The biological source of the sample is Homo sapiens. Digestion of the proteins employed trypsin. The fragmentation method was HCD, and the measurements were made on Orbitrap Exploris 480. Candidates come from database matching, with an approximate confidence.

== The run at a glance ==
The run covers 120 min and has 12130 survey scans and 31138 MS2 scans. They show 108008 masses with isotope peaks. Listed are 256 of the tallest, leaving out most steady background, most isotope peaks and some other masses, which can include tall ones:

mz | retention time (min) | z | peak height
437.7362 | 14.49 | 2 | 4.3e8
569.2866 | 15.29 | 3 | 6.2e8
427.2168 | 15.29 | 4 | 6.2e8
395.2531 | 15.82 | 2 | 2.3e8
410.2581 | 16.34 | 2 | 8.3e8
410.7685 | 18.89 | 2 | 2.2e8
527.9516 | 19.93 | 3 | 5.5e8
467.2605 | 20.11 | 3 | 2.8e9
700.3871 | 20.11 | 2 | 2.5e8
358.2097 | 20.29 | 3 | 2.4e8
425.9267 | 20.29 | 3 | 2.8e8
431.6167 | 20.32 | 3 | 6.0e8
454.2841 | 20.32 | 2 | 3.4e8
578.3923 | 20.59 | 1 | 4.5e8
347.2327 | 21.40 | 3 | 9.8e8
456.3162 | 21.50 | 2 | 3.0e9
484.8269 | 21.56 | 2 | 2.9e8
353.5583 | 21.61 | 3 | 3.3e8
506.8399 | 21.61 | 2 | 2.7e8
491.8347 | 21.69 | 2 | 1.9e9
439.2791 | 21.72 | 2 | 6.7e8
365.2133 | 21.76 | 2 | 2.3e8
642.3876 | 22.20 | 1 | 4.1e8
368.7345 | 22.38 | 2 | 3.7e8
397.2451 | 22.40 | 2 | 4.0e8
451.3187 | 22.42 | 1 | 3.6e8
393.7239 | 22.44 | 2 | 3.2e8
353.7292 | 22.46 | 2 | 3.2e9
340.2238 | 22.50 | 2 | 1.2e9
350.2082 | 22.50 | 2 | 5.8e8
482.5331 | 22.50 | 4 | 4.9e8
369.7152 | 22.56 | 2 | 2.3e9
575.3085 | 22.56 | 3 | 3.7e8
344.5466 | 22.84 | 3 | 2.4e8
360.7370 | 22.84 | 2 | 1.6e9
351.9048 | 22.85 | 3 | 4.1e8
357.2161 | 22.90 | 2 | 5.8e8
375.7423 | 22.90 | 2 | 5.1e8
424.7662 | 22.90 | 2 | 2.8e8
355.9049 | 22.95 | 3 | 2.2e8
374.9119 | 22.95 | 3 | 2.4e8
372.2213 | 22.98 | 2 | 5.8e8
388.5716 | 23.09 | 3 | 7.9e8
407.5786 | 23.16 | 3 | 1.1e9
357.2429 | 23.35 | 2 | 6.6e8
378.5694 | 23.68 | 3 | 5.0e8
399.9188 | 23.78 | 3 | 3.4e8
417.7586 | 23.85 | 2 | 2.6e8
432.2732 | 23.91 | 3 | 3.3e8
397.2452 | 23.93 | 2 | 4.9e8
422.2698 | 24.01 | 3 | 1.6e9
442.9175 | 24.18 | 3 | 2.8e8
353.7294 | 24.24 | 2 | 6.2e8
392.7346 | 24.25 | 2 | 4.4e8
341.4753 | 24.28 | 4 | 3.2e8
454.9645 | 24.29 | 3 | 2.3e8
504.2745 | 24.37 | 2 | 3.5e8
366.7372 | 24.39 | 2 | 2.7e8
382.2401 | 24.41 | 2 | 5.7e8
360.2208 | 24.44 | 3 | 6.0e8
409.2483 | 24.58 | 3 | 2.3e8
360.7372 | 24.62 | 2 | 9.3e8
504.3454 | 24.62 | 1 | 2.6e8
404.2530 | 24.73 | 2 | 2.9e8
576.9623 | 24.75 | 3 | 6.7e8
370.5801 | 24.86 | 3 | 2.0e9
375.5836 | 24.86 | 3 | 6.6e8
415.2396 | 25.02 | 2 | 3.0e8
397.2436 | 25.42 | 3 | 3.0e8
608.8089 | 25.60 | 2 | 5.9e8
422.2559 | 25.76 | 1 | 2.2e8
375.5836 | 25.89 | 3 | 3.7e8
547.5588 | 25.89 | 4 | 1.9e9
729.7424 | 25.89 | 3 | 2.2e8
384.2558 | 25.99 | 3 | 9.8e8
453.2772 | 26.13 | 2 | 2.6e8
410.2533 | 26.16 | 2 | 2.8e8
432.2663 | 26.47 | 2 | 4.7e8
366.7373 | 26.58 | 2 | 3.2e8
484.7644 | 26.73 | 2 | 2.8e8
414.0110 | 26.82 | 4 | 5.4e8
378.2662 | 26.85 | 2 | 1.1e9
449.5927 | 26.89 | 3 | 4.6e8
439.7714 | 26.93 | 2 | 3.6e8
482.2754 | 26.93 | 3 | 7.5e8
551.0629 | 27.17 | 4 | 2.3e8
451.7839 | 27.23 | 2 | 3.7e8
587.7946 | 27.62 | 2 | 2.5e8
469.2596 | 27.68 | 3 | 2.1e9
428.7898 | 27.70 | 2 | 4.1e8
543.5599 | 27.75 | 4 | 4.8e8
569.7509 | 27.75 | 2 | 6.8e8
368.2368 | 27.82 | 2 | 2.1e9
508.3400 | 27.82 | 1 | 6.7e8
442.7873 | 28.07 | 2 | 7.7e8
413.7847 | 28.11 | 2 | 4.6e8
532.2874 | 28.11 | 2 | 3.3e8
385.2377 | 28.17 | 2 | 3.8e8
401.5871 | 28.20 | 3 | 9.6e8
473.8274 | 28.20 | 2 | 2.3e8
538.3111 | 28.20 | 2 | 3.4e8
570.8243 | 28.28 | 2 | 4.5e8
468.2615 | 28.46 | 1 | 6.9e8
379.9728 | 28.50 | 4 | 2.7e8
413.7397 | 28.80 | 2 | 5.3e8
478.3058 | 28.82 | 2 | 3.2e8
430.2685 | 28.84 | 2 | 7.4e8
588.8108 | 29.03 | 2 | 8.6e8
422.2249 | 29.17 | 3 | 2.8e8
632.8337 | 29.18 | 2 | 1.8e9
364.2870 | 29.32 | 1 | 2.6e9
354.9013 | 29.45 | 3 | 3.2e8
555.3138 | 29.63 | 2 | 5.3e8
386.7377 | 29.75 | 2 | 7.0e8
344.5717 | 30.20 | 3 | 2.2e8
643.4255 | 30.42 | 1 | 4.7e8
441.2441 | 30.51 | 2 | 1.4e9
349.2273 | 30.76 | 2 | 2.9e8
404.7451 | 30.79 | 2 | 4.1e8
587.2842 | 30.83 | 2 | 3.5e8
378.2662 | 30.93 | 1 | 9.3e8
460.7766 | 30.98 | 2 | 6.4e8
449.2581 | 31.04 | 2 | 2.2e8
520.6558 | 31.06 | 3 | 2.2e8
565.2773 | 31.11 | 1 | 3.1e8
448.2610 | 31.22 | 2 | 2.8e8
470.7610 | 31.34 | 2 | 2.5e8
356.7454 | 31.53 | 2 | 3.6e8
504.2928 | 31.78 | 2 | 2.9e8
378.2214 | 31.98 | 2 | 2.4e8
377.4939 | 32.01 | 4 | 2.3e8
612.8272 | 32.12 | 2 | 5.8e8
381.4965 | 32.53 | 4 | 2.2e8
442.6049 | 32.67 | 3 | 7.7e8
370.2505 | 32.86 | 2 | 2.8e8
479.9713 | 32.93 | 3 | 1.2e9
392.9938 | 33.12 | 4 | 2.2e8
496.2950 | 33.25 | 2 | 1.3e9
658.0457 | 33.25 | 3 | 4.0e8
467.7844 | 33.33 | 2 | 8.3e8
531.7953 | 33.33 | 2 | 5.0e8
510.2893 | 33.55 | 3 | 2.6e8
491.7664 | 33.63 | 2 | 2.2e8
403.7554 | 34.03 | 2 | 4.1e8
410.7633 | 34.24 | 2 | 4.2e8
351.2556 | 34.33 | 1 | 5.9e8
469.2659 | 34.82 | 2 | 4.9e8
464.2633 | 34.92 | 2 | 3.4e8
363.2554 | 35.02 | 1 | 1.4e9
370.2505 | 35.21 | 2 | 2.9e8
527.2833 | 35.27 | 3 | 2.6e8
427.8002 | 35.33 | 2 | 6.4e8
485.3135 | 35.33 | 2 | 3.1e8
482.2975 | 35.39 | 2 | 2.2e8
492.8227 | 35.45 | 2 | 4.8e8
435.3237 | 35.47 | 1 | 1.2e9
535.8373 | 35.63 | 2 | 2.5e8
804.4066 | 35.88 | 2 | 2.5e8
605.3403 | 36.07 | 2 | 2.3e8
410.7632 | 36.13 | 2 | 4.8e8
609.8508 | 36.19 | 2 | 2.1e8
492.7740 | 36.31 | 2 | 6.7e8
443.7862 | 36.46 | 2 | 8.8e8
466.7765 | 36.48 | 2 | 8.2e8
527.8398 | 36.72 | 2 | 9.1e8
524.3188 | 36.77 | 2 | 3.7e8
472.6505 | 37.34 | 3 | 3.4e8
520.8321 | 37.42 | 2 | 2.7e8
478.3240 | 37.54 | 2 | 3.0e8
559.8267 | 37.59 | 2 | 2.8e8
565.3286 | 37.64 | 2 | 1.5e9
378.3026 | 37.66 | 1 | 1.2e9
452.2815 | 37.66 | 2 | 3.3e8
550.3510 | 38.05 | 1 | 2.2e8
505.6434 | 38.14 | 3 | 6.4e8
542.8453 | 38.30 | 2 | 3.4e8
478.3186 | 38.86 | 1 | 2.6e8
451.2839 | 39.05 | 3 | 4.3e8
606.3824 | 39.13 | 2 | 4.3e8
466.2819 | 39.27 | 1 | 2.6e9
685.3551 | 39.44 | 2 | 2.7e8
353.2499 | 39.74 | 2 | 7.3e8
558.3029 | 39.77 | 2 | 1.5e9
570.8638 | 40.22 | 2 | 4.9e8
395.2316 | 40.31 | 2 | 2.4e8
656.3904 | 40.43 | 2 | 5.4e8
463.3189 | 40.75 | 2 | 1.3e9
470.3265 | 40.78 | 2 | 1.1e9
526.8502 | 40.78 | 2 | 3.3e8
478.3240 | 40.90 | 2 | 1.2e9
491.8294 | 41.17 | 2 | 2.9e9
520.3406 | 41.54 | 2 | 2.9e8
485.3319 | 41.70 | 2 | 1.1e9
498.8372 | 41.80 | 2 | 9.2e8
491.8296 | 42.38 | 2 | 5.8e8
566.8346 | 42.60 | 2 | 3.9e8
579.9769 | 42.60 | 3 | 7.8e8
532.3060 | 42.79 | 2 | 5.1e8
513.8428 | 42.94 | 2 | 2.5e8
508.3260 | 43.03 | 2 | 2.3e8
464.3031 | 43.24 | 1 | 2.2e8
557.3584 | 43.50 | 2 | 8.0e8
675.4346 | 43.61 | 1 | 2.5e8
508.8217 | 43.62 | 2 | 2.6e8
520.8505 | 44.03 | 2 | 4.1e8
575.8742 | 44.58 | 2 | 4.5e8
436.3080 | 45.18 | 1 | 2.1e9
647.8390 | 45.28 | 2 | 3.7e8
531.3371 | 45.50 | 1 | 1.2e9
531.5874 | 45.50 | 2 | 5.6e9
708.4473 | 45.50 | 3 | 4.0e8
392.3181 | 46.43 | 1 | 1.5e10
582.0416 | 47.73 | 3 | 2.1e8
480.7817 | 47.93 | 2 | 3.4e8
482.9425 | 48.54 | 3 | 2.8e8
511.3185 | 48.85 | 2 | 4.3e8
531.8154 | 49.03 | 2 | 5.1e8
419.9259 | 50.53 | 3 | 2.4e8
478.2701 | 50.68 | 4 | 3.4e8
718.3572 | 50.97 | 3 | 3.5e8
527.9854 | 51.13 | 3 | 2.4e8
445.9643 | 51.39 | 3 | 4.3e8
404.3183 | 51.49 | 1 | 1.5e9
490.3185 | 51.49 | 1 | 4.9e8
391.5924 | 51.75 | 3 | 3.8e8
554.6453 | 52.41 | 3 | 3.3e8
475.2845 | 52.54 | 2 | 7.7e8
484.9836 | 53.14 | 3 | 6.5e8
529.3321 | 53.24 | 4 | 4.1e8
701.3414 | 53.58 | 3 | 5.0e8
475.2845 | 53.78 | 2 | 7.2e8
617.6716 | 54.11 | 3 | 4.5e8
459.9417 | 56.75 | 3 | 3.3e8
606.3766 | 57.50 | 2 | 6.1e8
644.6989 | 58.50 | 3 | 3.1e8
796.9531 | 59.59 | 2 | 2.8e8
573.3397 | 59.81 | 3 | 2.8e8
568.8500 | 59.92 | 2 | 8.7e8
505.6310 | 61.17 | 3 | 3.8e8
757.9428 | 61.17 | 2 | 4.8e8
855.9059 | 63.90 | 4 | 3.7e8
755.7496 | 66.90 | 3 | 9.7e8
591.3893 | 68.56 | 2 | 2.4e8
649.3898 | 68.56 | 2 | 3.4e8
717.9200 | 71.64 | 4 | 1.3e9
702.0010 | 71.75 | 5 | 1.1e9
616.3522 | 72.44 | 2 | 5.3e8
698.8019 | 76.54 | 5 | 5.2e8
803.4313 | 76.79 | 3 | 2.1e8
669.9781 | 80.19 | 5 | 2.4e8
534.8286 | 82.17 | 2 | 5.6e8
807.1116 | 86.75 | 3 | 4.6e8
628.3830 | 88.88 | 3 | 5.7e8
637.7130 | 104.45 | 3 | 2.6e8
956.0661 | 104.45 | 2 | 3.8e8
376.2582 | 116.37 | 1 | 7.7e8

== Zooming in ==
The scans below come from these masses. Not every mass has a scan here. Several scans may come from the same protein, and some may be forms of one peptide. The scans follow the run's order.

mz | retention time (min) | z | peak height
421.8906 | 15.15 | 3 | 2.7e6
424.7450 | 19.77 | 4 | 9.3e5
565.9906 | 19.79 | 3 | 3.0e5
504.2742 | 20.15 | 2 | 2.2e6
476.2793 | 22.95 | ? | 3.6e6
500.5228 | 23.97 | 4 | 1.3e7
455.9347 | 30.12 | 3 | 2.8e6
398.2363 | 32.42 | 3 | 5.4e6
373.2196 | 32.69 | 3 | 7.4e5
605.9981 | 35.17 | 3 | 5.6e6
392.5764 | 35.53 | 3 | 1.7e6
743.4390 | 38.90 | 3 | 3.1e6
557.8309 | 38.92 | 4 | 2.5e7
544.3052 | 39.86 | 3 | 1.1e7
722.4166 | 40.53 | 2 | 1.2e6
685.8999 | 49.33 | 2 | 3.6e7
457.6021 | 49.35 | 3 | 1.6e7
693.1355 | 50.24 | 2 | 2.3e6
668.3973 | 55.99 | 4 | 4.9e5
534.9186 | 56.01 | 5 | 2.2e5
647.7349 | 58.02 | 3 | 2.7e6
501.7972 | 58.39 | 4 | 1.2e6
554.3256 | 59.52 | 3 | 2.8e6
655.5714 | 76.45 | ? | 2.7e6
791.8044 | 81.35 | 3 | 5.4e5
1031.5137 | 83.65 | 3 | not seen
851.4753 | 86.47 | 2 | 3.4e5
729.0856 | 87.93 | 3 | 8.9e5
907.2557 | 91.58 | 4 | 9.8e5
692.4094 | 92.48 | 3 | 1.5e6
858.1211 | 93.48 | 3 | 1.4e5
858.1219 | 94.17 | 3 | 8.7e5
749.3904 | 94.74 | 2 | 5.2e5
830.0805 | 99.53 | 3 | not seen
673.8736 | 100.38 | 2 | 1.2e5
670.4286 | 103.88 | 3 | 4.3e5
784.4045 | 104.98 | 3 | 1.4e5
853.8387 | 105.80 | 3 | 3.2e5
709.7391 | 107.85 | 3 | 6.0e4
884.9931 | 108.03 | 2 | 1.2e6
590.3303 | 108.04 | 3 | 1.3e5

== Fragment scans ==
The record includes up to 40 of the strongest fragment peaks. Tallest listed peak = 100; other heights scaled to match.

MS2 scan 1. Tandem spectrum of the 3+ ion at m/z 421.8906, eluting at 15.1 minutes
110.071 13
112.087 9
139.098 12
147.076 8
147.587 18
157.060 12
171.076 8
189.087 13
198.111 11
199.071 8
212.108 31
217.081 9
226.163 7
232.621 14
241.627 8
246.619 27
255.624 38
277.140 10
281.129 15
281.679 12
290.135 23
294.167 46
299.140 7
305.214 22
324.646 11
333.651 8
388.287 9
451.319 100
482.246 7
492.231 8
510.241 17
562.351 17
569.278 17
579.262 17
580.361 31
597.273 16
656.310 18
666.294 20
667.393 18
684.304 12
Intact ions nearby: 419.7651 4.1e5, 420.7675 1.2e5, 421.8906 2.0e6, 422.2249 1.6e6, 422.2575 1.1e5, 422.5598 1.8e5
Hits: {"RHESSSEK[+304.2071]": "high"}
Source protein: Filaggrin (FLG, P20930), a common contaminant
Identified fragments:
ion	m/z
y1	451.32
y1++	226.16
y2	580.36
y3	667.39
b2	294.17
b2++	147.59
b3++	212.11
b4	510.24
b4++	255.62
b5	597.27
b5++	299.14
b6	684.30
y2-H2O	562.35
y2-H2O++	281.68
b2-NH3	277.14
b4-H2O	492.23
b4-H2O++	246.62
b5-H2O	579.26
b5-H2O++	290.14
b6-H2O	666.29
b6-H2O++	333.65
a4	482.25
a5	569.28
a6	656.31
internal ES-CO	189.09
internal ES-H2O	199.07
internal ES	217.08
H immonium	110.07
R-NH3 immonium	112.09
whole tag	305.21

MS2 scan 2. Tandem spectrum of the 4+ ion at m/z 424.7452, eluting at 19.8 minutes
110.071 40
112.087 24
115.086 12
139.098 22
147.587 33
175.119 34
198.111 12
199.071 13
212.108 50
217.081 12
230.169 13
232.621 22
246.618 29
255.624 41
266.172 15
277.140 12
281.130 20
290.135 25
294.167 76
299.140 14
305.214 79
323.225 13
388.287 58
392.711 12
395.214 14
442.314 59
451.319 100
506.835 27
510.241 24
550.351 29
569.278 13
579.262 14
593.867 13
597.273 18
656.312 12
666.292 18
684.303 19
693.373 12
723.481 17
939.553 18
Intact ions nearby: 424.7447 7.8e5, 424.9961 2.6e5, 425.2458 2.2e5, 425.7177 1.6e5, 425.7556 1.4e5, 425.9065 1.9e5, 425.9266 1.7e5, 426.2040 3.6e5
Against scan 1, this peptide measures about 432.30 Da heavier. Shared peaks include that scan's b2++, b3++, b4, b4++, b5, b5++, b6 and y1. Moved by the same mass, divided by the ion's charge: that scan's y1++ to 442.31 (y2++ here).
Hits: {"RHESSSEK[+304.2071]K[+304.2071]": "high"}
Source protein: Filaggrin (FLG, P20930), a common contaminant
Identified fragments:
ion	m/z
y1	451.32
y2++	442.31
y3++	506.84
y4++	550.35
y5++	593.87
b2	294.17
b2++	147.59
b3++	212.11
b4	510.24
b4++	255.62
b5	597.27
b5++	299.14
b6	684.30
b2-NH3	277.14
b4-H2O++	246.62
b5-H2O	579.26
b5-H2O++	290.14
b6-H2O	666.29
a2	266.17
a3	395.21
a5	569.28
a6	656.31
internal ES-H2O	199.07
internal ES	217.08
H immonium	110.07
R-NH3 immonium	112.09
whole tag	305.21

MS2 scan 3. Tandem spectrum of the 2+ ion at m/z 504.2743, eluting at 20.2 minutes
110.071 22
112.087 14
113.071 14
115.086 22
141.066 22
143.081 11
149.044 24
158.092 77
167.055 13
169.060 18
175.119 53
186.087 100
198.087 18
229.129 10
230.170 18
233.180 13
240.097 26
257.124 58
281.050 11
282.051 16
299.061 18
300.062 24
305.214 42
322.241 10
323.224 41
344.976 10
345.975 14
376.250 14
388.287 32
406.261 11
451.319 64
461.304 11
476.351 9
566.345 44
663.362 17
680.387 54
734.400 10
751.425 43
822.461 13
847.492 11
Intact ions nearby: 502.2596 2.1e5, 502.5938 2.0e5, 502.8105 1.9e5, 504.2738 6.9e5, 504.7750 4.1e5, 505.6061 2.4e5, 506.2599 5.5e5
Hits: {"NAAANDK[+304.2071]": "high"}
Source protein: Cytoplasmic dynein 1 heavy chain 1 (DYNC1H1, Q14204)
Identified fragments:
ion	m/z
y1	451.32
y2	566.35
y3	680.39
y4	751.43
y5	822.46
b2	186.09
b3	257.12
y3-NH3	663.36
y4-NH3	734.40
b2-NH3	169.06
b3-NH3	240.10
a2	158.09
a3	229.13
internal AA-CO	115.09
internal AA	143.08
whole tag	305.21

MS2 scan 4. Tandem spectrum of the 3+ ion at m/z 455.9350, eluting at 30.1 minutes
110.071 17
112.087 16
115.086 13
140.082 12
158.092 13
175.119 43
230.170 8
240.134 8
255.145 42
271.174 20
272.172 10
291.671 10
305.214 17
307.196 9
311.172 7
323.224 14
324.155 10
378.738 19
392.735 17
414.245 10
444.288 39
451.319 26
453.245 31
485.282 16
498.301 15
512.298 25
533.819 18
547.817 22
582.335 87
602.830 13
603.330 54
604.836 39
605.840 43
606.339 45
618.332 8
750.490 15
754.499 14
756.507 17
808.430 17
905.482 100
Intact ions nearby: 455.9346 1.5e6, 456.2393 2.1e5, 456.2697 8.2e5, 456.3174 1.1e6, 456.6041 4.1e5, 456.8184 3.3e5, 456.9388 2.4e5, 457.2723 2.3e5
Hits: {"[+304.2071]-RPPEPAAAPR": "high"}
Source protein: Fibulin-2 (FBLN2, P98095)
Identified fragments:
ion	m/z
y1	175.12
y2	272.17
y4	414.25
y5	485.28
y6	582.34
y6++	291.67
y8	808.43
y9	905.48
y9++	453.25
b4++	392.74
b7++	512.30
b8++	547.82
y1-NH3	158.09
y2-NH3	255.15
b2-NH3++	271.17
internal PAA	240.13
internal PAAA	311.17
internal PPE	324.16
R-NH3 immonium	112.09
whole tag	305.21

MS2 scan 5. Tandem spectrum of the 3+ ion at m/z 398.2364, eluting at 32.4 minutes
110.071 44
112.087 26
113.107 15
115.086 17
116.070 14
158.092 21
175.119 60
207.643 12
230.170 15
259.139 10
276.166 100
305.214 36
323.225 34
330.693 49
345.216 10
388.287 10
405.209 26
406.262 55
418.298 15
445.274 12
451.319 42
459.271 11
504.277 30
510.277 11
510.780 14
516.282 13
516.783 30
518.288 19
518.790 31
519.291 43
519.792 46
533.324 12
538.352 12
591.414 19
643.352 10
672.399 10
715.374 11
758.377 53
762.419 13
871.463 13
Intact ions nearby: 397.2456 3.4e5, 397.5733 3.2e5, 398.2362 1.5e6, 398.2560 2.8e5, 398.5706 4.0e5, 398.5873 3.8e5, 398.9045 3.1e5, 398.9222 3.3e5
Hits: {"[+304.2071]-IDRVETR": "fairly high"}
Source protein: Cytoplasmic dynein 1 heavy chain 1 (DYNC1H1, Q14204)
Identified fragments:
ion	m/z
y1	175.12
y2	276.17
y3	405.21
y4	504.28
y5++	330.69
b1	418.30
b2	533.32
b3++	345.22
b5++	459.27
y1-NH3	158.09
y2-NH3	259.14
y5-NH3	643.35
y6-NH3	758.38
b3-NH3	672.40
R-NH3 immonium	112.09
whole tag	305.21

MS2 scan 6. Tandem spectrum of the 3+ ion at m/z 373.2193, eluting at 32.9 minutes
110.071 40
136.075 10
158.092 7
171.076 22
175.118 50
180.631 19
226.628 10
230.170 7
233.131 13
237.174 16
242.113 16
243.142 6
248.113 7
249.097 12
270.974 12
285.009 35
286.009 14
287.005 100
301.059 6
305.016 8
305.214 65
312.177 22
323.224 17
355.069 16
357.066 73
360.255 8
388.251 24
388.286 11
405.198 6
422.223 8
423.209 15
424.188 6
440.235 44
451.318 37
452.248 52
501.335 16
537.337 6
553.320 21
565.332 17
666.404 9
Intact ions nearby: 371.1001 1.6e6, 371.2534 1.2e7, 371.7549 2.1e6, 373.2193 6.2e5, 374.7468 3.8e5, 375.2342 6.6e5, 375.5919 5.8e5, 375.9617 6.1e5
Hits: unassigned

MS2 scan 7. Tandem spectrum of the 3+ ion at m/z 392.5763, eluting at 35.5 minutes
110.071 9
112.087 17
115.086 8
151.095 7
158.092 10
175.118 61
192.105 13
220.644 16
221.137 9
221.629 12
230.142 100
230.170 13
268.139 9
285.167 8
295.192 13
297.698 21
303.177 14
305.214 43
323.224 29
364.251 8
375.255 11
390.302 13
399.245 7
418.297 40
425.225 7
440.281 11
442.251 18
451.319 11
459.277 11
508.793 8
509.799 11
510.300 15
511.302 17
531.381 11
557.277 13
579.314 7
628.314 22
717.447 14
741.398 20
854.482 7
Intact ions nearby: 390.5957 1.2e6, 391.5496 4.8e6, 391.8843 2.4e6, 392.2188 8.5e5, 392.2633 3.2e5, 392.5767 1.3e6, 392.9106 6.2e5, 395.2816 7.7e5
Hits: {"[+304.2071]-LLADQRR": "fairly high"}
Source protein: Sorbin and SH3 domain-containing protein 1 (SORBS1, Q9BX66)
Identified fragments:
ion	m/z
y1	175.12
y3	459.28
y3++	230.14
y4+++	192.11
b1	418.30
b2	531.38
b4	717.45
y1-NH3	158.09
y3-NH3	442.25
y3-NH3++	221.63
y4-NH3	557.28
y5-NH3	628.31
y6-NH3	741.40
a1	390.30
internal QR	285.17
R-NH3 immonium	112.09
whole tag	305.21

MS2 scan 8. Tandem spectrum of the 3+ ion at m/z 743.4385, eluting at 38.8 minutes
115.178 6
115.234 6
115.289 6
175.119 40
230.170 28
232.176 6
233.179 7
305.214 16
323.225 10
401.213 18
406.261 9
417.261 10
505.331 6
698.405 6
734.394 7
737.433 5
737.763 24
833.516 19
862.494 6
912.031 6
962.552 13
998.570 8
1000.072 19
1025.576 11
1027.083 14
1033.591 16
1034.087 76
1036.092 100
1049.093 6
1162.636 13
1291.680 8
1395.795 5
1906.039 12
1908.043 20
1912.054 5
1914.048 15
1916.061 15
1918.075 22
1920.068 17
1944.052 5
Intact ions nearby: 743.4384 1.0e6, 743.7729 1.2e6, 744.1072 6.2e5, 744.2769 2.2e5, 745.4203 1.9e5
Hits: {"[+304.2071]-TVK[+304.2071]EEAEK[+304.2071]PER": "high"}
Source protein: Glucosidase 2 subunit beta (PRKCSH, P14314)
Identified fragments:
ion	m/z
y1	175.12
y3	401.21
y4	833.52
y4++	417.26
y5	962.55
y6	1033.59
y7	1162.64
y8	1291.68
y9++	862.49
y10++	912.03
b1	406.26
b2	505.33
b7	1395.80
b7++	698.41
precursor-H2O+++	737.43
precursor-NH3+++	737.76
whole tag	305.21

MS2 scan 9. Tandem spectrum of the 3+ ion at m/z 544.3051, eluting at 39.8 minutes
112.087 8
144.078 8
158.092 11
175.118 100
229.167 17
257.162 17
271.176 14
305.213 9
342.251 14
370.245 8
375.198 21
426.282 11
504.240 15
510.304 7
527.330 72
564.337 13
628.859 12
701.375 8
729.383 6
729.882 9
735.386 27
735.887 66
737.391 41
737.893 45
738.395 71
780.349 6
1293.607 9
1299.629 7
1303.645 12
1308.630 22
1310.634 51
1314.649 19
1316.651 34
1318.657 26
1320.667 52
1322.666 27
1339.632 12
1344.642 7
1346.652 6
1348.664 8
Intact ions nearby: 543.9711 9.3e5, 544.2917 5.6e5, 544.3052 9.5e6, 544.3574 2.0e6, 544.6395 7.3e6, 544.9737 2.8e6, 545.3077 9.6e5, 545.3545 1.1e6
Hits: {"[+304.2071]-NK[+304.2071]FEEAER": "high"}
Source protein: Glucosidase 2 subunit beta (PRKCSH, P14314)
Identified fragments:
ion	m/z
y1	175.12
y3	375.20
y4	504.24
y6	780.35
b2++	426.28
b4++	564.34
b5++	628.86
y1-NH3	158.09
R-NH3 immonium	112.09
whole tag	305.21

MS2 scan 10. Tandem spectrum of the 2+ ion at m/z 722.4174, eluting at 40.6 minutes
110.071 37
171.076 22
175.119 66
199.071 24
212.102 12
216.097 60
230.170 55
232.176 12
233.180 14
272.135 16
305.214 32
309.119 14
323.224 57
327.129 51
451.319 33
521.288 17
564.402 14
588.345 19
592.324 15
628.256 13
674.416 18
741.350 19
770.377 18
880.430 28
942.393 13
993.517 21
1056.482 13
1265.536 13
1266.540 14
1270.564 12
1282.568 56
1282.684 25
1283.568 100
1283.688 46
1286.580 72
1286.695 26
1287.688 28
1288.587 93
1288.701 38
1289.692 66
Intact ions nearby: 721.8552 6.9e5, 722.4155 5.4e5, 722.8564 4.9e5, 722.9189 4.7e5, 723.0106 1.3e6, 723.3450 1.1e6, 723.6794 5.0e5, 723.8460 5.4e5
Hits: {"[+304.2071]-SEASSNLK[+304.2071]": "fairly high"}
Source protein: Inverted formin-2 (INF2, Q27J81)
Identified fragments:
ion	m/z
y1	451.32
y2	564.40
b2	521.29
b3	592.32
b6	880.43
b7	993.52
whole tag	305.21

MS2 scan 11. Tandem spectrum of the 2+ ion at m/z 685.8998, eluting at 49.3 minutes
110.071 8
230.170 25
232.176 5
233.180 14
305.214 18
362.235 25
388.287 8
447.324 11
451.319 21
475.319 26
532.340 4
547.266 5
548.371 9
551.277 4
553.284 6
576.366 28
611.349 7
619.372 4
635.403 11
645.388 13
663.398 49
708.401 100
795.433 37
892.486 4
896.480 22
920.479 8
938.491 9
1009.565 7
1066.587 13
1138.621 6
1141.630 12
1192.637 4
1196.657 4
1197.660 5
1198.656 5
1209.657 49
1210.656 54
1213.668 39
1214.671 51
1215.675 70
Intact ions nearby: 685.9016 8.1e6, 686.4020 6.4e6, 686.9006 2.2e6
Hits: {"[+304.2071]-GLTSPC[+57.0215]K[+304.2071]": "high"}
Source protein: Angiogenin (ANG, P03950)
Identified fragments:
ion	m/z
y1	451.32
y2	611.35
y3	708.40
y4	795.43
y5	896.48
y6	1009.57
b1	362.24
b2	475.32
b3	576.37
b4	663.40
b6	920.48
b4-H2O	645.39
a2	447.32
a3	548.37
a4	635.40
a6	892.49
whole tag	305.21

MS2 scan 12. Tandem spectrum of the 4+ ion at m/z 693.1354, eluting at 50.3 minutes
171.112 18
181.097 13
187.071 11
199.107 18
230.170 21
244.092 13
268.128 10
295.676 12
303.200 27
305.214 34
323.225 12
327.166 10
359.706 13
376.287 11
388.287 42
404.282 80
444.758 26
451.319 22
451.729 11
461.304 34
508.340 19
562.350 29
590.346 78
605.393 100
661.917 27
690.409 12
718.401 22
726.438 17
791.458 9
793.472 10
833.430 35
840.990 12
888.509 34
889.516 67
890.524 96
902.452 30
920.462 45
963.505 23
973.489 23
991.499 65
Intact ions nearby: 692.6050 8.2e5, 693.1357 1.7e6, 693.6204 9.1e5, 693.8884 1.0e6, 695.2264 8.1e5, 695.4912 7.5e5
Hits: {"[+304.2071]-VGEQDSAPTQEK[+304.2071]PTSPGK[+304.2071] isolated at M+1": "high"}
Source protein: Sorbin and SH3 domain-containing protein 1 (SORBS1, Q9BX66)
Identified fragments:
ion	m/z
y1	451.32
y2	508.34
y3	605.39
y3++	303.20
y5	793.47
y6	890.52
y7++	661.92
y8++	726.44
y10++	840.99
y11++	889.52
b1	404.28
b2	461.30
b3	590.35
b4	718.40
b5	833.43
b6	920.46
b7	991.50
b6-H2O	902.45
b7-H2O	973.49
a1	376.29
a3	562.35
a4	690.41
a7	963.51
internal PT-CO	171.11
internal PT-H2O	181.10
internal GE	187.07
internal PT	199.11
internal QD	244.09
internal PTQ	327.17
internal TQEK[+304.2071]	791.46
internal PTQEK[+304.2071]	888.51
whole tag	305.21

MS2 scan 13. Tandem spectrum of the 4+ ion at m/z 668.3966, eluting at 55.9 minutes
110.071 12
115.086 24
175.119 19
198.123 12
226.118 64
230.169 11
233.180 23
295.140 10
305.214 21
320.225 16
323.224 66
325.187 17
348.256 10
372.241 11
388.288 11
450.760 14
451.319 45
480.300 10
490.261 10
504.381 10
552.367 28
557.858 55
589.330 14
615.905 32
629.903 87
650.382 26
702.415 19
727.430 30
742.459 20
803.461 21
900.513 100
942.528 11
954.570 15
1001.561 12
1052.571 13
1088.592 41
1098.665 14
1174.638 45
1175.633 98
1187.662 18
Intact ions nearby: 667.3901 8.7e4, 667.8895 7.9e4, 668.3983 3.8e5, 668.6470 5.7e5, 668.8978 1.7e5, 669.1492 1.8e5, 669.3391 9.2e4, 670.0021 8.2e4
Hits: {"[+304.2071]-YTRK[+304.2071]VPQVSTPTLVEVSR isolated at M+2": "high"}
Source protein: Albumin (ALB, P02769, Bos taurus), a common contaminant
Identified fragments:
ion	m/z
y1	175.12
y4	490.26
y5	589.33
y6	702.42
y7	803.46
y8	900.51
y8++	450.76
y9	1001.56
y10	1088.59
y11	1187.66
internal VPQ	325.19
whole tag	305.21

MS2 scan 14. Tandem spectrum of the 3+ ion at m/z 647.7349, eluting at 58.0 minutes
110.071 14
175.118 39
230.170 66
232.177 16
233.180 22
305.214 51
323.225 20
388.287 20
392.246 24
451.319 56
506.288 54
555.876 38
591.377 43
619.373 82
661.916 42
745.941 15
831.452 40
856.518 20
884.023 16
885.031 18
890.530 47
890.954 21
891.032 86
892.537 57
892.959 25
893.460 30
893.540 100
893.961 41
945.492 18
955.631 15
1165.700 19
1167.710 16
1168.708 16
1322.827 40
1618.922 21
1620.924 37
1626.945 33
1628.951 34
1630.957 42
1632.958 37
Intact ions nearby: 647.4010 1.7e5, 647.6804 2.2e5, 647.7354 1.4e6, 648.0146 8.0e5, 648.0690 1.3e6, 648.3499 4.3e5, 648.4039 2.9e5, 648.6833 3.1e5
Hits: {"[+304.2071]-SNLPDNLK[+304.2071]K[+304.2071]": "high"}
Source protein: Cytoplasmic dynein 1 heavy chain 1 (DYNC1H1, Q14204)
Identified fragments:
ion	m/z
y1	451.32
y4++	555.88
y6	1322.83
y6++	661.92
b1	392.25
b2	506.29
b3	619.37
b5	831.45
b6	945.49
b8++	745.94
a3	591.38
whole tag	305.21

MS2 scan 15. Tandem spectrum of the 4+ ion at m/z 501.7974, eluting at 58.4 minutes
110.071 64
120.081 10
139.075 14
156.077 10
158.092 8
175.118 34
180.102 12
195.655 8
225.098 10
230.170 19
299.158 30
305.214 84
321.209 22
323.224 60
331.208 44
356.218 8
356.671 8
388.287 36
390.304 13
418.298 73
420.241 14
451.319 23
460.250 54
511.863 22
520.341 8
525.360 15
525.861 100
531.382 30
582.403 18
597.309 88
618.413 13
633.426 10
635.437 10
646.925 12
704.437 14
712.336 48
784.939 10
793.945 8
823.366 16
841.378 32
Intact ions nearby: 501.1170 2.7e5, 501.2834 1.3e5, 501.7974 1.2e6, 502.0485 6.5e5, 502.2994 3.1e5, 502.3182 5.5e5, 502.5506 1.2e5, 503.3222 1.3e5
Hits: {"[+304.2071]-IISK[+304.2071]IEN[+0.9840]HEGVR": "high"}
Source protein: Pyruvate kinase PKM (PKM, P14618)
Identified fragments:
ion	m/z
y1	175.12
y3	331.21
y4	460.25
y5	597.31
y5++	299.16
y6	712.34
y6++	356.67
y7	841.38
y11++	793.95
b1	418.30
b2	531.38
b3	618.41
b4++	525.86
b5++	582.40
b6++	646.93
b7++	704.44
y1-NH3	158.09
y7-H2O	823.37
y11-H2O++	784.94
a1	390.30
internal SK[+304.2071]	520.34
internal ISK[+304.2071]	633.43
H immonium	110.07
whole tag	305.21

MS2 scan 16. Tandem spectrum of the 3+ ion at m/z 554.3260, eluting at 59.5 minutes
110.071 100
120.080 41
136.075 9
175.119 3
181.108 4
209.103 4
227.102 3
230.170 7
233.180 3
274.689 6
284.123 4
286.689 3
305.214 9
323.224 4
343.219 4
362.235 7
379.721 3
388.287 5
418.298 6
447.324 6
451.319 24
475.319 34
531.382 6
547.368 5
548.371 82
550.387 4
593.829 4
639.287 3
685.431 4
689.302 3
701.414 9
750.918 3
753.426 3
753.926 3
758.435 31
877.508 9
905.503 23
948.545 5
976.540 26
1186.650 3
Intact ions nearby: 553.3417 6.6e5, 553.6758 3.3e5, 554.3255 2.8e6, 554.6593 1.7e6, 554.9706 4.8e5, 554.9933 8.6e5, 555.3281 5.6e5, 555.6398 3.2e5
Hits: {"[+304.2071]-GLPEGFAHPK[+304.2071]": "high"}
Source protein: Sulfide:quinone oxidoreductase, mitochondrial (SQOR, Q9Y6N5)
Identified fragments:
ion	m/z
y1	451.32
y2	548.37
y2++	274.69
y3	685.43
y3++	343.22
y8	1186.65
y8++	593.83
b1	362.24
b2	475.32
b4	701.41
b5	758.44
b6	905.50
b7	976.54
a2	447.32
a6	877.51
a7	948.55
internal AH-CO	181.11
internal AH	209.10
internal PE	227.10
internal PEG	284.12
internal PEGFAH	639.29
H immonium	110.07
F immonium	120.08
whole tag	305.21

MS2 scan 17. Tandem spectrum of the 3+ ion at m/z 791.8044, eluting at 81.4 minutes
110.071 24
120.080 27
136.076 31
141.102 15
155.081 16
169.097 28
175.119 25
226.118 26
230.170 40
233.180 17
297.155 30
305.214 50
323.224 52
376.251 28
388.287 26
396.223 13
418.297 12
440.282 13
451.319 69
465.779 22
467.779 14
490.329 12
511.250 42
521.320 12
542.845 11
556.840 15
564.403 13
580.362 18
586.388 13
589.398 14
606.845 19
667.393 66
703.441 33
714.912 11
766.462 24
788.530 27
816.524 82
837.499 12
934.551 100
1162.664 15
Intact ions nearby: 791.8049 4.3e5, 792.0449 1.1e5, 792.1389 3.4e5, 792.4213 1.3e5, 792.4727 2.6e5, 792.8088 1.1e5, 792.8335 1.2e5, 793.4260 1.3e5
Hits: {"K[+304.2071]GVNLPGAAVDLPAVSEK[+304.2071]": "fairly high"}
Source protein: Pyruvate kinase PKM (PKM, P14618)
Identified fragments:
ion	m/z
y1	451.32
y2	580.36
y3	667.39
y4	766.46
y5	837.50
y6	934.55
y6++	467.78
y8	1162.66
b2	490.33
b3	589.40
b4	703.44
b5	816.52
b8++	521.32
b9++	556.84
a5	788.53
internal PA-CO	141.10
internal PG	155.08
internal PA	169.10
internal PGA	226.12
internal PGAA	297.16
internal PGAAV	396.22
internal PGAAVD	511.25
whole tag	305.21

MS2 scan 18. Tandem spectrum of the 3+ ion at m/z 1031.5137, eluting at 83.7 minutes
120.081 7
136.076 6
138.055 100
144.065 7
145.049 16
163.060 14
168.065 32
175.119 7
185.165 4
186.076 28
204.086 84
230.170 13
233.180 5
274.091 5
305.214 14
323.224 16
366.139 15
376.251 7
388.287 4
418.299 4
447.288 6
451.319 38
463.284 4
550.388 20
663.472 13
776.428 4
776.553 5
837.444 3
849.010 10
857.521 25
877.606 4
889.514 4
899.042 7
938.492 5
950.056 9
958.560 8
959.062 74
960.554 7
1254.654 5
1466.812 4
Hits: {"[+304.2071]-AAEN[+1378.4757]FTLLVK[+304.2071]": "fairly high"}
Source protein: P2X purinoceptor 4 (P2RX4, Q99571)
Identified fragments:
ion	m/z
y1	451.32
y2	550.39
y3	663.47
y4	776.55
y5	877.61
b1	376.25
b2	447.29
b5	837.44
b6	938.49
ox HexNAc fragment	138.06
ox HexNAc fragment	144.07
ox HexNAc-2H2O	168.07
ox HexNAc-H2O	186.08
ox HexNAc	204.09
ox HexHexNAc	366.14
Y0++	857.52
Y1++	959.06
F immonium	120.08
whole tag	305.21

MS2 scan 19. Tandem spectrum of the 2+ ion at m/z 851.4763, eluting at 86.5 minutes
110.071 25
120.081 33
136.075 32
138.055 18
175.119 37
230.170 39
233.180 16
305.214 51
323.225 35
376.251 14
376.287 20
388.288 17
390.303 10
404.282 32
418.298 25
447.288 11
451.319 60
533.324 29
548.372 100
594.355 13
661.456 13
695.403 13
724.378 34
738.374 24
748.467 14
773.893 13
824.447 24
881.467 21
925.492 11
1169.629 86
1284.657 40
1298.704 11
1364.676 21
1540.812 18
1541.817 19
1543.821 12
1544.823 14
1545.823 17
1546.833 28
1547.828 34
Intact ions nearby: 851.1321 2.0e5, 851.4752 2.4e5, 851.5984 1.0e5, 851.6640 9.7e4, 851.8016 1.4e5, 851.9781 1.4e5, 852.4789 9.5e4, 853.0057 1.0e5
Hits: {"[+304.2071]-LN[+0.9840]AYTGVVYLQR": "low"}
Source protein: Fibulin-2 (FBLN2, P98095), if the peptide is right
Identified fragments:
ion	m/z
y1	175.12
y10	1169.63
y11	1284.66
b1	418.30
b2	533.32
b6	925.49
a1	390.30
Y immonium	136.08
whole tag	305.21

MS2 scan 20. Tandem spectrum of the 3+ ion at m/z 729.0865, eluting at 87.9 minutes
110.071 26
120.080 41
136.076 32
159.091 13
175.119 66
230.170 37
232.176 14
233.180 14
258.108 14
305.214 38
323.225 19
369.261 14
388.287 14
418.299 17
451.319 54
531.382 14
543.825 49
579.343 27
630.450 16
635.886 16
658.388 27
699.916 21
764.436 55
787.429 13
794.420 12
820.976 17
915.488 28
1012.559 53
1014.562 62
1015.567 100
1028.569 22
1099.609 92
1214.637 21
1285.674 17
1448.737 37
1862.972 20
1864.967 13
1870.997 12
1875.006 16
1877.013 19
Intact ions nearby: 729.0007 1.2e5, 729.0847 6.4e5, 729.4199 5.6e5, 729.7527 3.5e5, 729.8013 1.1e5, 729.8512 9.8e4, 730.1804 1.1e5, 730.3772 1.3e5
Hits: {"[+304.2071]-K[+304.2071]YADALQEIIQER": "high"}
Source protein: Sulfide:quinone oxidoreductase, mitochondrial (SQOR, Q9Y6N5)
Identified fragments:
ion	m/z
y1	175.12
y5	658.39
y6	787.43
y7	915.49
y8	1028.57
y9	1099.61
y10	1214.64
y11	1285.67
y12	1448.74
b1++	369.26
b4++	543.83
b5++	579.34
b6++	635.89
b7++	699.92
b8++	764.44
b9++	820.98
internal QE	258.11
Y immonium	136.08
whole tag	305.21

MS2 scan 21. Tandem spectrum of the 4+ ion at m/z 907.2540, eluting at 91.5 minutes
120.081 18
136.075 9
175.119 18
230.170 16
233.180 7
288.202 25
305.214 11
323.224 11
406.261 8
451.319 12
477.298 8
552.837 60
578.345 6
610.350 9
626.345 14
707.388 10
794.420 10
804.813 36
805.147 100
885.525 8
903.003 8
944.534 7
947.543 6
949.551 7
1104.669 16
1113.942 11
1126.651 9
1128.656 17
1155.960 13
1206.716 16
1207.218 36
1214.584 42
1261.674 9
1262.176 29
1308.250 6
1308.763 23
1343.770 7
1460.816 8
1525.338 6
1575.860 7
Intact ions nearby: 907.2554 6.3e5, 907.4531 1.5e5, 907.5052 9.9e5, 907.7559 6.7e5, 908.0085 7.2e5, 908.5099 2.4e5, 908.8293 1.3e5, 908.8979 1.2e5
Hits: {"[+304.2071]-TATESFASDPILYRPVAVALDTK[+304.2071]GPEIR": "fairly high"}
Source protein: Pyruvate kinase PKM (PKM, P14618)
Identified fragments:
ion	m/z
y1	175.12
y2	288.20
y7	1104.67
y7++	552.84
y8++	610.35
y14++	885.53
y19++	1206.72
y19+++	804.81
b1	406.26
b2	477.30
b3	578.35
b4	707.39
b5	794.42
b9	1214.58
b21++	1261.67
precursor-NH3++++	903.00
F immonium	120.08
Y immonium	136.08
whole tag	305.21
y19+++ iso1	805.15
y19++ iso1	1207.22

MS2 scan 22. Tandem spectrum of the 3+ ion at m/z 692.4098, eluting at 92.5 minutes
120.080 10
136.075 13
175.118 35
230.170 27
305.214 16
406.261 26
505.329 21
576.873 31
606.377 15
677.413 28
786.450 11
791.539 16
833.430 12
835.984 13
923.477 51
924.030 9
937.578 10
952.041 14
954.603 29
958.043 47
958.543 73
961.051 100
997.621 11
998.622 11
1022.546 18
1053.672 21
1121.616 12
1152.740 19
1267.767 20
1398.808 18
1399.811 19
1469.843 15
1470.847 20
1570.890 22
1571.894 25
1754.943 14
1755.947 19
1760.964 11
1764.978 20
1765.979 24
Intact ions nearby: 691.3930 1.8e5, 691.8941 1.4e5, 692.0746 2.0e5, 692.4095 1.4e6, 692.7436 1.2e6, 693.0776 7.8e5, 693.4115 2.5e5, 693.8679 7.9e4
Hits: {"[+304.2071]-TVTAMDVVYALK[+304.2071]R": "high"}
Source protein: Histone H4 (H4C1, P62805)
Identified fragments:
ion	m/z
y1	175.12
y4	791.54
y5	954.60
y6	1053.67
y7	1152.74
y7++	576.87
y8	1267.77
y9	1398.81
y10	1469.84
y11	1570.89
b1	406.26
b2	505.33
b3	606.38
b4	677.41
b6	923.48
b7	1022.55
b8	1121.62
y5-NH3	937.58
Y immonium	136.08
whole tag	305.21
y9 iso1	1399.81
y10 iso1	1470.85
y11 iso1	1571.89

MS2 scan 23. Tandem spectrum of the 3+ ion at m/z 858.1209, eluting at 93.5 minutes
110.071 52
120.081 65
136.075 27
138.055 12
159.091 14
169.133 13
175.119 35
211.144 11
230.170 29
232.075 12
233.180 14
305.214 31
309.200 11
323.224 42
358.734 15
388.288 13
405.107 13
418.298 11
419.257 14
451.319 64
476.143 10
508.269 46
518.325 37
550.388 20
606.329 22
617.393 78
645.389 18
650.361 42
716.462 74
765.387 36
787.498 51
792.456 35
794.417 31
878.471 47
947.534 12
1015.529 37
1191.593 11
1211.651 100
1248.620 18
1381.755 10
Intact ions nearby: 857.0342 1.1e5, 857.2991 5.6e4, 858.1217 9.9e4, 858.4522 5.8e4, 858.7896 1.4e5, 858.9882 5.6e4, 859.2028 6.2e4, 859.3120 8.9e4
Hits: {"[+304.2071]-NVVVAC[+57.0215]EN[+0.9840]GLPVHLDQSIFR": "high"}
Source protein: Angiogenin (ANG, P03950)
Identified fragments:
ion	m/z
y1	175.12
y5	650.36
y6	765.39
y7	878.47
y8	1015.53
y8++	508.27
y10	1211.65
y10++	606.33
y12	1381.76
b1	419.26
b2	518.33
b3	617.39
b4	716.46
b5	787.50
b6	947.53
b8	1191.59
b9	1248.62
internal LP	211.14
internal AC[+57.0215]	232.08
internal C[+57.0215]EN[+0.9840]	405.11
internal AC[+57.0215]EN[+0.9840]	476.14
H immonium	110.07
F immonium	120.08
whole tag	305.21

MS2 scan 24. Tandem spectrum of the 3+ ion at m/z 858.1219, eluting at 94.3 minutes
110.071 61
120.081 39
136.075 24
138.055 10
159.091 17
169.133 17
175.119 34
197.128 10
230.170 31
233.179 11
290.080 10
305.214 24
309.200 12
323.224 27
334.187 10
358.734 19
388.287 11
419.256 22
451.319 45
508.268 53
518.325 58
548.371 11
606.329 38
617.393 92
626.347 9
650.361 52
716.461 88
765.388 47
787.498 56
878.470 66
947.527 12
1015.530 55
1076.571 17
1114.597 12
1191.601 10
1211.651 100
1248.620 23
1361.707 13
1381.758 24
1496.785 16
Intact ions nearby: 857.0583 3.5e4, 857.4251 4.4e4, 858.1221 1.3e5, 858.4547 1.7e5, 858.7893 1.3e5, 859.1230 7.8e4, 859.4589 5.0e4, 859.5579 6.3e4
Same precursor as scan 23. Shared peaks include scan 23's y5, y6, y7, y8, y8++, y10, y10++ and y12.
Hits: {"[+304.2071]-NVVVAC[+57.0215]EN[+0.9840]GLPVHLDQSIFR": "high"}
Source protein: Angiogenin (ANG, P03950)
Identified fragments:
ion	m/z
y1	175.12
y5	650.36
y6	765.39
y7	878.47
y8	1015.53
y8++	508.27
y9	1114.60
y10	1211.65
y10++	606.33
y12	1381.76
y13	1496.79
b1	419.26
b2	518.33
b3	617.39
b4	716.46
b5	787.50
b6	947.53
b7	1076.57
b8	1191.60
b9	1248.62
b10	1361.71
internal PV-CO	169.13
internal PV	197.13
internal C[+57.0215]E	290.08
internal PVH	334.19
H immonium	110.07
F immonium	120.08
whole tag	305.21

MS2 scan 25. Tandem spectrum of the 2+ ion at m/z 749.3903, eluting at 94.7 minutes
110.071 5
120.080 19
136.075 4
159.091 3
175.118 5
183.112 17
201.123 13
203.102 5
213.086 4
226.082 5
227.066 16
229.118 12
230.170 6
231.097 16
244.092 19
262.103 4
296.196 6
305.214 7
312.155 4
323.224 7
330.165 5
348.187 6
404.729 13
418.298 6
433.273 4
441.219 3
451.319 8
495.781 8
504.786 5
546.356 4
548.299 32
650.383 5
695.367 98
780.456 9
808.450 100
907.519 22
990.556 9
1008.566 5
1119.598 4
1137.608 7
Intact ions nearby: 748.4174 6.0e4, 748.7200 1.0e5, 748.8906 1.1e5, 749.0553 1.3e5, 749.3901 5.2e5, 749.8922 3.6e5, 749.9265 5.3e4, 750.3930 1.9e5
Hits: {"[+304.2071]-GADFLVTEVEN": "high"}
Source protein: Pyruvate kinase PKM (PKM, P14618)
Identified fragments:
ion	m/z
y2	262.10
b2	433.27
b3	548.30
b4	695.37
b5	808.45
b6	907.52
b7	1008.57
b8	1137.61
y2-H2O	244.09
b7-H2O	990.56
b8-H2O	1119.60
a5	780.46
internal VT-H2O	183.11
internal VT	201.12
internal TE-CO	203.10
internal TE-H2O	213.09
internal EV	229.12
internal TE	231.10
internal VTE-H2O	312.16
internal VTE	330.17
F immonium	120.08
whole tag	305.21

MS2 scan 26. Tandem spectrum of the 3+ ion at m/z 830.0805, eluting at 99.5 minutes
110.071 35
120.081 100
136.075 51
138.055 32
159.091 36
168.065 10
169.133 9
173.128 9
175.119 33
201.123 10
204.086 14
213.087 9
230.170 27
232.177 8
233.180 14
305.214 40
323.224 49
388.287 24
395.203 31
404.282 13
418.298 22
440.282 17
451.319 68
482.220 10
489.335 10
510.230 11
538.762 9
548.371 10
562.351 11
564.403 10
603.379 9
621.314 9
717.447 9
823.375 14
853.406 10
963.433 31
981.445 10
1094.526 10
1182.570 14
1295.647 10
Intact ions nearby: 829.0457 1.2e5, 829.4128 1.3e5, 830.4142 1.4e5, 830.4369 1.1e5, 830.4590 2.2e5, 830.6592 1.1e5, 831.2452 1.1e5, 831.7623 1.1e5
Hits: {"[+304.2071]-GGSDSDASLVITDLTLEDYGR": "high"}
Source protein: Hyaluronan and proteoglycan link protein 1 (HAPLN1, P10915)
Identified fragments:
ion	m/z
y1	175.12
y3	395.20
y4	510.23
y7	853.41
y10	1182.57
y11	1295.65
b4	621.31
b6	823.38
b8	981.45
b9	1094.53
b8-H2O	963.43
Y immonium	136.08
whole tag	305.21

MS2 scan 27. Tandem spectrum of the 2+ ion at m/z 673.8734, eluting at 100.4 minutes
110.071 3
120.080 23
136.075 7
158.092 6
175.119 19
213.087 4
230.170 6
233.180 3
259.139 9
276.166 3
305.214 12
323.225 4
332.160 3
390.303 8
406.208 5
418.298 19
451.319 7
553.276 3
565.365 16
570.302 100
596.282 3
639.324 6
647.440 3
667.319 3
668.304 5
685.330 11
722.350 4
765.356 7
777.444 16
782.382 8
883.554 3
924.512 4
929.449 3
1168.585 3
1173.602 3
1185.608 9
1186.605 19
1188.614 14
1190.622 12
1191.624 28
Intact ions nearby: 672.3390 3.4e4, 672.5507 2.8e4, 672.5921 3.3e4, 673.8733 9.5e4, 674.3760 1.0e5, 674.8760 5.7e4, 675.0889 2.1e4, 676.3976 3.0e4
Hits: {"[+304.2071]-LFPDFFTR": "high"}
Source protein: Myeloblastin (PRTN3, P24158)
Identified fragments:
ion	m/z
y1	175.12
y2	276.17
y4	570.30
y5	685.33
y6	782.38
y7	929.45
b1	418.30
b2	565.37
b4	777.44
b5	924.51
y1-NH3	158.09
y2-NH3	259.14
y3-NH3	406.21
y4-NH3	553.28
y5-H2O	667.32
y5-NH3	668.30
y6-NH3	765.36
a1	390.30
internal PD	213.09
F immonium	120.08
whole tag	305.21

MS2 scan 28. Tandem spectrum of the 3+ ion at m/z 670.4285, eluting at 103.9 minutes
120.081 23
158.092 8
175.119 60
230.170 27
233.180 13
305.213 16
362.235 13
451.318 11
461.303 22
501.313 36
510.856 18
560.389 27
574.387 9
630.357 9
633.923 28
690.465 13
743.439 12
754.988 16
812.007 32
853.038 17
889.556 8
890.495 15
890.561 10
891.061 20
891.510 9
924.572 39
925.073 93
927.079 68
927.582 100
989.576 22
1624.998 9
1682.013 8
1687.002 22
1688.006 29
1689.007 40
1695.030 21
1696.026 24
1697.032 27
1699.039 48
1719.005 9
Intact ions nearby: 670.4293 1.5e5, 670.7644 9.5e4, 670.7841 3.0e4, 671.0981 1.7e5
Hits: no confident match

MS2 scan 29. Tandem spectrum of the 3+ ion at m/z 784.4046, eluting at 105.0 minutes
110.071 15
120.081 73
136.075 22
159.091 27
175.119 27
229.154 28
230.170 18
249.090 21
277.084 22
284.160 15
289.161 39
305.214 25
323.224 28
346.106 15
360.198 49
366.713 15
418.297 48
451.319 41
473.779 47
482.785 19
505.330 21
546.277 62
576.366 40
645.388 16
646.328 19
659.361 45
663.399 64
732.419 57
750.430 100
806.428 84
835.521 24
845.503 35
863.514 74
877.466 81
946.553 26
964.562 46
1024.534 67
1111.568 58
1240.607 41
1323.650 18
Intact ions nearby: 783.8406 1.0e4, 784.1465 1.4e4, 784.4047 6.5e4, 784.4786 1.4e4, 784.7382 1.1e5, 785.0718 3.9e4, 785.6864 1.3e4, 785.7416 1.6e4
Hits: {"[+304.2071]-LSASSLTM[+15.9949]ESFAFLWAGGR": "high"}
Source protein: Heterogeneous nuclear ribonucleoprotein U (HNRNPU, Q00839)
Identified fragments:
ion	m/z
y1	175.12
y3	289.16
y4	360.20
y5	546.28
y6	659.36
y7	806.43
y8	877.47
y9	1024.53
y10	1111.57
y11	1240.61
b1	418.30
b2	505.33
b3	576.37
b4	663.40
b5	750.43
b6	863.51
b7	964.56
y12-CH4SO	1323.65
b4-H2O	645.39
b5-H2O	732.42
b6-H2O	845.50
b7-H2O	946.55
a6	835.52
internal TM[+15.9949]	249.09
internal M[+15.9949]E	277.08
F immonium	120.08
W immonium	159.09
whole tag	305.21

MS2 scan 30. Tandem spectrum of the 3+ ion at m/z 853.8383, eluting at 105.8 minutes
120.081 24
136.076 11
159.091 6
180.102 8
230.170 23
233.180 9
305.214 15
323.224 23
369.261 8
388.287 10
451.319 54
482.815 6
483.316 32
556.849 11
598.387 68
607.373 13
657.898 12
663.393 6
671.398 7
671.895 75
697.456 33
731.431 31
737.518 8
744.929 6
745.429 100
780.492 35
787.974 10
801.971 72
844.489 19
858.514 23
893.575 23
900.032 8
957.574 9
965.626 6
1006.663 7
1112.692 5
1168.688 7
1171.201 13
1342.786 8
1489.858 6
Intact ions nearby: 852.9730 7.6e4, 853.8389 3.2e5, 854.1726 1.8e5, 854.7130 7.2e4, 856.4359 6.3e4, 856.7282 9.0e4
Hits: {"[+304.2071]-K[+304.2071]IDFTEFLLM[+15.9949]VFK[+304.2071]": "high"}
Source protein: Filaggrin (FLG, P20930), a common contaminant
Identified fragments:
ion	m/z
y1	451.32
y2	598.39
y3	697.46
y4	844.49
y5	957.57
b1	737.52
b1++	369.26
b3	965.63
b3++	483.32
b4	1112.69
b4++	556.85
b5++	607.37
b6	1342.79
b6++	671.90
b7	1489.86
b7++	745.43
b8++	801.97
b9++	858.51
y4-CH4SO	780.49
y5-CH4SO	893.58
y6-CH4SO	1006.66
F immonium	120.08
whole tag	305.21

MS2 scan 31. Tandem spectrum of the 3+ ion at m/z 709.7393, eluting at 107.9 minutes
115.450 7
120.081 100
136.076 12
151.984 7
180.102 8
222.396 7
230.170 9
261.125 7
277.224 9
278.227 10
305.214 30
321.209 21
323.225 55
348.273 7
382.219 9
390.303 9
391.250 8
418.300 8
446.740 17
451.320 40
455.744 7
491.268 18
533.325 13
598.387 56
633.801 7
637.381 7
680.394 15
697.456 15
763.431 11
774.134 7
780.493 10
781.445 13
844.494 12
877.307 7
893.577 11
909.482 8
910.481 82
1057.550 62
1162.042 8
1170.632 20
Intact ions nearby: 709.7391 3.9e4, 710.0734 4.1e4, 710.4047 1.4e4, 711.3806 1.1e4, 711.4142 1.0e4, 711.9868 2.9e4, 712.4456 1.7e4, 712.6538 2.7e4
Relative to scan 30, this peptide measures about 432.30 Da lighter. Shared peaks include that scan's y1, y2, y3 and y4. Shifted by that mass: that scan's b3 to 533.33 (b2 here), b4 to 680.39 (b3 here), b6 to 910.48 (b5 here), b7 to 1057.55 (b6 here).
Hits: {"[+304.2071]-IDFTEFLLM[+15.9949]VFK[+304.2071]": "high"}
Source protein: Filaggrin (FLG, P20930), a common contaminant
Identified fragments:
ion	m/z
y1	451.32
y2	598.39
y3	697.46
y4	844.49
b1	418.30
b2	533.33
b3	680.39
b4	781.45
b5	910.48
b6	1057.55
b7	1170.63
y4-CH4SO	780.49
y5-CH4SO	893.58
b4-H2O	763.43
a1	390.30
internal LM[+15.9949]	261.13
F immonium	120.08
whole tag	305.21

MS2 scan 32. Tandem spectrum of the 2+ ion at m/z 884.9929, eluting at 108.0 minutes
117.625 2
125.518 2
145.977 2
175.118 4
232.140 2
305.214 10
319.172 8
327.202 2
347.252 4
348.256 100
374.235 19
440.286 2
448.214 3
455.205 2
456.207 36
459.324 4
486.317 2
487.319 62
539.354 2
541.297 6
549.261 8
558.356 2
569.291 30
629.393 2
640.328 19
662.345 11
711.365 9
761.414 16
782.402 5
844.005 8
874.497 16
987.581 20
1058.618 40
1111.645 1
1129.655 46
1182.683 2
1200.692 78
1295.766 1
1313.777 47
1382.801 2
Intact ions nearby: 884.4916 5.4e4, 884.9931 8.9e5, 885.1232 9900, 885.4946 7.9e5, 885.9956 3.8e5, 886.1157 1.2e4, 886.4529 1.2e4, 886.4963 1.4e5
Hits: {"[+304.2071]-C[+47.9847]LAAALIVLTESGR": "fairly high"}
Source protein: a variant or close relative of Pyruvate kinase PKM (PKM, P14618)
Identified fragments:
ion	m/z
y1	175.12
y2	232.14
y3	319.17
y4	448.21
y5	549.26
y6	662.35
y7	761.41
y8	874.50
y9	987.58
y10	1058.62
y11	1129.66
y12	1200.69
y13	1313.78
b1	456.21
b2	569.29
b3	640.33
b4	711.37
b5	782.40
y11-H2O	1111.65
y12-H2O	1182.68
y13-H2O	1295.77
a2	541.30
internal LAAA	327.20
whole tag	305.21

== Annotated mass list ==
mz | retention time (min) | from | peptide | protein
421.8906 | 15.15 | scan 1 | RHESSSEK[+304.2071] | FLG, a contaminant
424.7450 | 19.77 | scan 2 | RHESSSEK[+304.2071]K[+304.2071] | FLG, a contaminant
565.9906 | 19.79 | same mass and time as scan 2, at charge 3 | RHESSSEK[+304.2071]K[+304.2071] | FLG, a contaminant
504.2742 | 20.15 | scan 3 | NAAANDK[+304.2071] | DYNC1H1
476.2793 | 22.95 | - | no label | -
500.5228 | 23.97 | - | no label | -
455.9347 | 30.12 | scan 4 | [+304.2071]-RPPEPAAAPR | FBLN2
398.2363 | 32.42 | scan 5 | [+304.2071]-IDRVETR | DYNC1H1
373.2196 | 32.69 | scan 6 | no label | -
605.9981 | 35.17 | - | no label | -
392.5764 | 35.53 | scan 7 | [+304.2071]-LLADQRR | SORBS1
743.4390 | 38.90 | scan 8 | [+304.2071]-TVK[+304.2071]EEAEK[+304.2071]PER | PRKCSH
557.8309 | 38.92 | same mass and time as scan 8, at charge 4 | [+304.2071]-TVK[+304.2071]EEAEK[+304.2071]PER | PRKCSH
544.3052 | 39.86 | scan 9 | [+304.2071]-NK[+304.2071]FEEAER | PRKCSH
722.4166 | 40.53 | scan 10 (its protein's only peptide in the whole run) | [+304.2071]-SEASSNLK[+304.2071] | INF2 (rests on one peptide)
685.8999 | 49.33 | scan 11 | [+304.2071]-GLTSPC[+57.0215]K[+304.2071] | ANG
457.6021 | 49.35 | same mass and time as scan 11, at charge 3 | [+304.2071]-GLTSPC[+57.0215]K[+304.2071] | ANG
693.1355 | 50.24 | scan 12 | [+304.2071]-VGEQDSAPTQEK[+304.2071]PTSPGK[+304.2071] isolated at M+1 | SORBS1
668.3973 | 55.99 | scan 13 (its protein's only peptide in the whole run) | [+304.2071]-YTRK[+304.2071]VPQVSTPTLVEVSR isolated at M+2 | ALB of Bos taurus, a contaminant (rests on one peptide)
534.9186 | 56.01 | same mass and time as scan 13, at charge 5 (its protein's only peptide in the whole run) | [+304.2071]-YTRK[+304.2071]VPQVSTPTLVEVSR isolated at M+2 | ALB of Bos taurus, a contaminant (rests on one peptide)
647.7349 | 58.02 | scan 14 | [+304.2071]-SNLPDNLK[+304.2071]K[+304.2071] | DYNC1H1
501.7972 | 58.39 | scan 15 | [+304.2071]-IISK[+304.2071]IEN[+0.9840]HEGVR | PKM
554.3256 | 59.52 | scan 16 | [+304.2071]-GLPEGFAHPK[+304.2071] | SQOR
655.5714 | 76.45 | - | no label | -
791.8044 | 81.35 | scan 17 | K[+304.2071]GVNLPGAAVDLPAVSEK[+304.2071] | PKM
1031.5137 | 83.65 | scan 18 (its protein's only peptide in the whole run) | [+304.2071]-AAEN[+1378.4757]FTLLVK[+304.2071] | P2RX4 (rests on one peptide)
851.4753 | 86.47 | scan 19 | [+304.2071]-LN[+0.9840]AYTGVVYLQR (uncertain) | FBLN2, if the peptide is right
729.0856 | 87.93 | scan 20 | [+304.2071]-K[+304.2071]YADALQEIIQER | SQOR
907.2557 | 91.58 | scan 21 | [+304.2071]-TATESFASDPILYRPVAVALDTK[+304.2071]GPEIR | PKM
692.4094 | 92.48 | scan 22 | [+304.2071]-TVTAMDVVYALK[+304.2071]R | H4C1
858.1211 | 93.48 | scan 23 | [+304.2071]-NVVVAC[+57.0215]EN[+0.9840]GLPVHLDQSIFR | ANG
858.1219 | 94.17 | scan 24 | [+304.2071]-NVVVAC[+57.0215]EN[+0.9840]GLPVHLDQSIFR | ANG
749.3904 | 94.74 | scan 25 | [+304.2071]-GADFLVTEVEN | PKM
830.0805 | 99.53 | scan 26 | [+304.2071]-GGSDSDASLVITDLTLEDYGR | HAPLN1
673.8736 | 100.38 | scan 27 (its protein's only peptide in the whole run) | [+304.2071]-LFPDFFTR | PRTN3 (rests on one peptide)
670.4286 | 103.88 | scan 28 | no label | -
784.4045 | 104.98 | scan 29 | [+304.2071]-LSASSLTM[+15.9949]ESFAFLWAGGR | HNRNPU
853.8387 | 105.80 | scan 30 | [+304.2071]-K[+304.2071]IDFTEFLLM[+15.9949]VFK[+304.2071] | FLG, a contaminant
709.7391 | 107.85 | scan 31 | [+304.2071]-IDFTEFLLM[+15.9949]VFK[+304.2071] | FLG, a contaminant
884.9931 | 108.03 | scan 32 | [+304.2071]-C[+47.9847]LAAALIVLTESGR | a variant or close relative of PKM
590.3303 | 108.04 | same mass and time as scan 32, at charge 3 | [+304.2071]-C[+47.9847]LAAALIVLTESGR | a variant or close relative of PKM

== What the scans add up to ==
- Scans 1, 2, 30 and 31: 4 peptides of Filaggrin (FLG, P20930), a common contaminant. These scans cover residues 68-80 and 151-159 of its 4061 residues.
- Scans 3, 5 and 14: 3 peptides of Cytoplasmic dynein 1 heavy chain 1 (DYNC1H1, Q14204). These scans cover residues 557-563, 2026-2034 and 3233-3239 of its 4646 residues.
- Scans 7 and 12: 2 peptides of Sorbin and SH3 domain-containing protein 1 (SORBS1, Q9BX66). These scans cover residues 336-353 and 740-746 of its 1292 residues.
- Scans 8 and 9: 2 peptides of Glucosidase 2 subunit beta (PRKCSH, P14314). These scans cover residues 178-188 and 375-382 of its 528 residues.
- Scans 11, 23 and 24: 2 peptides of Angiogenin (ANG, P03950). These scans cover residues 58-64 and 126-145 of its 147 residues.
- Scans 15, 17, 21, 25 and 32: 5 peptides of Pyruvate kinase PKM (PKM, P14618) or of its close relatives.
- Scans 16 and 20: 2 peptides of Sulfide:quinone oxidoreductase, mitochondrial (SQOR, Q9Y6N5). These scans cover residues 156-165 and 241-253 of its 450 residues.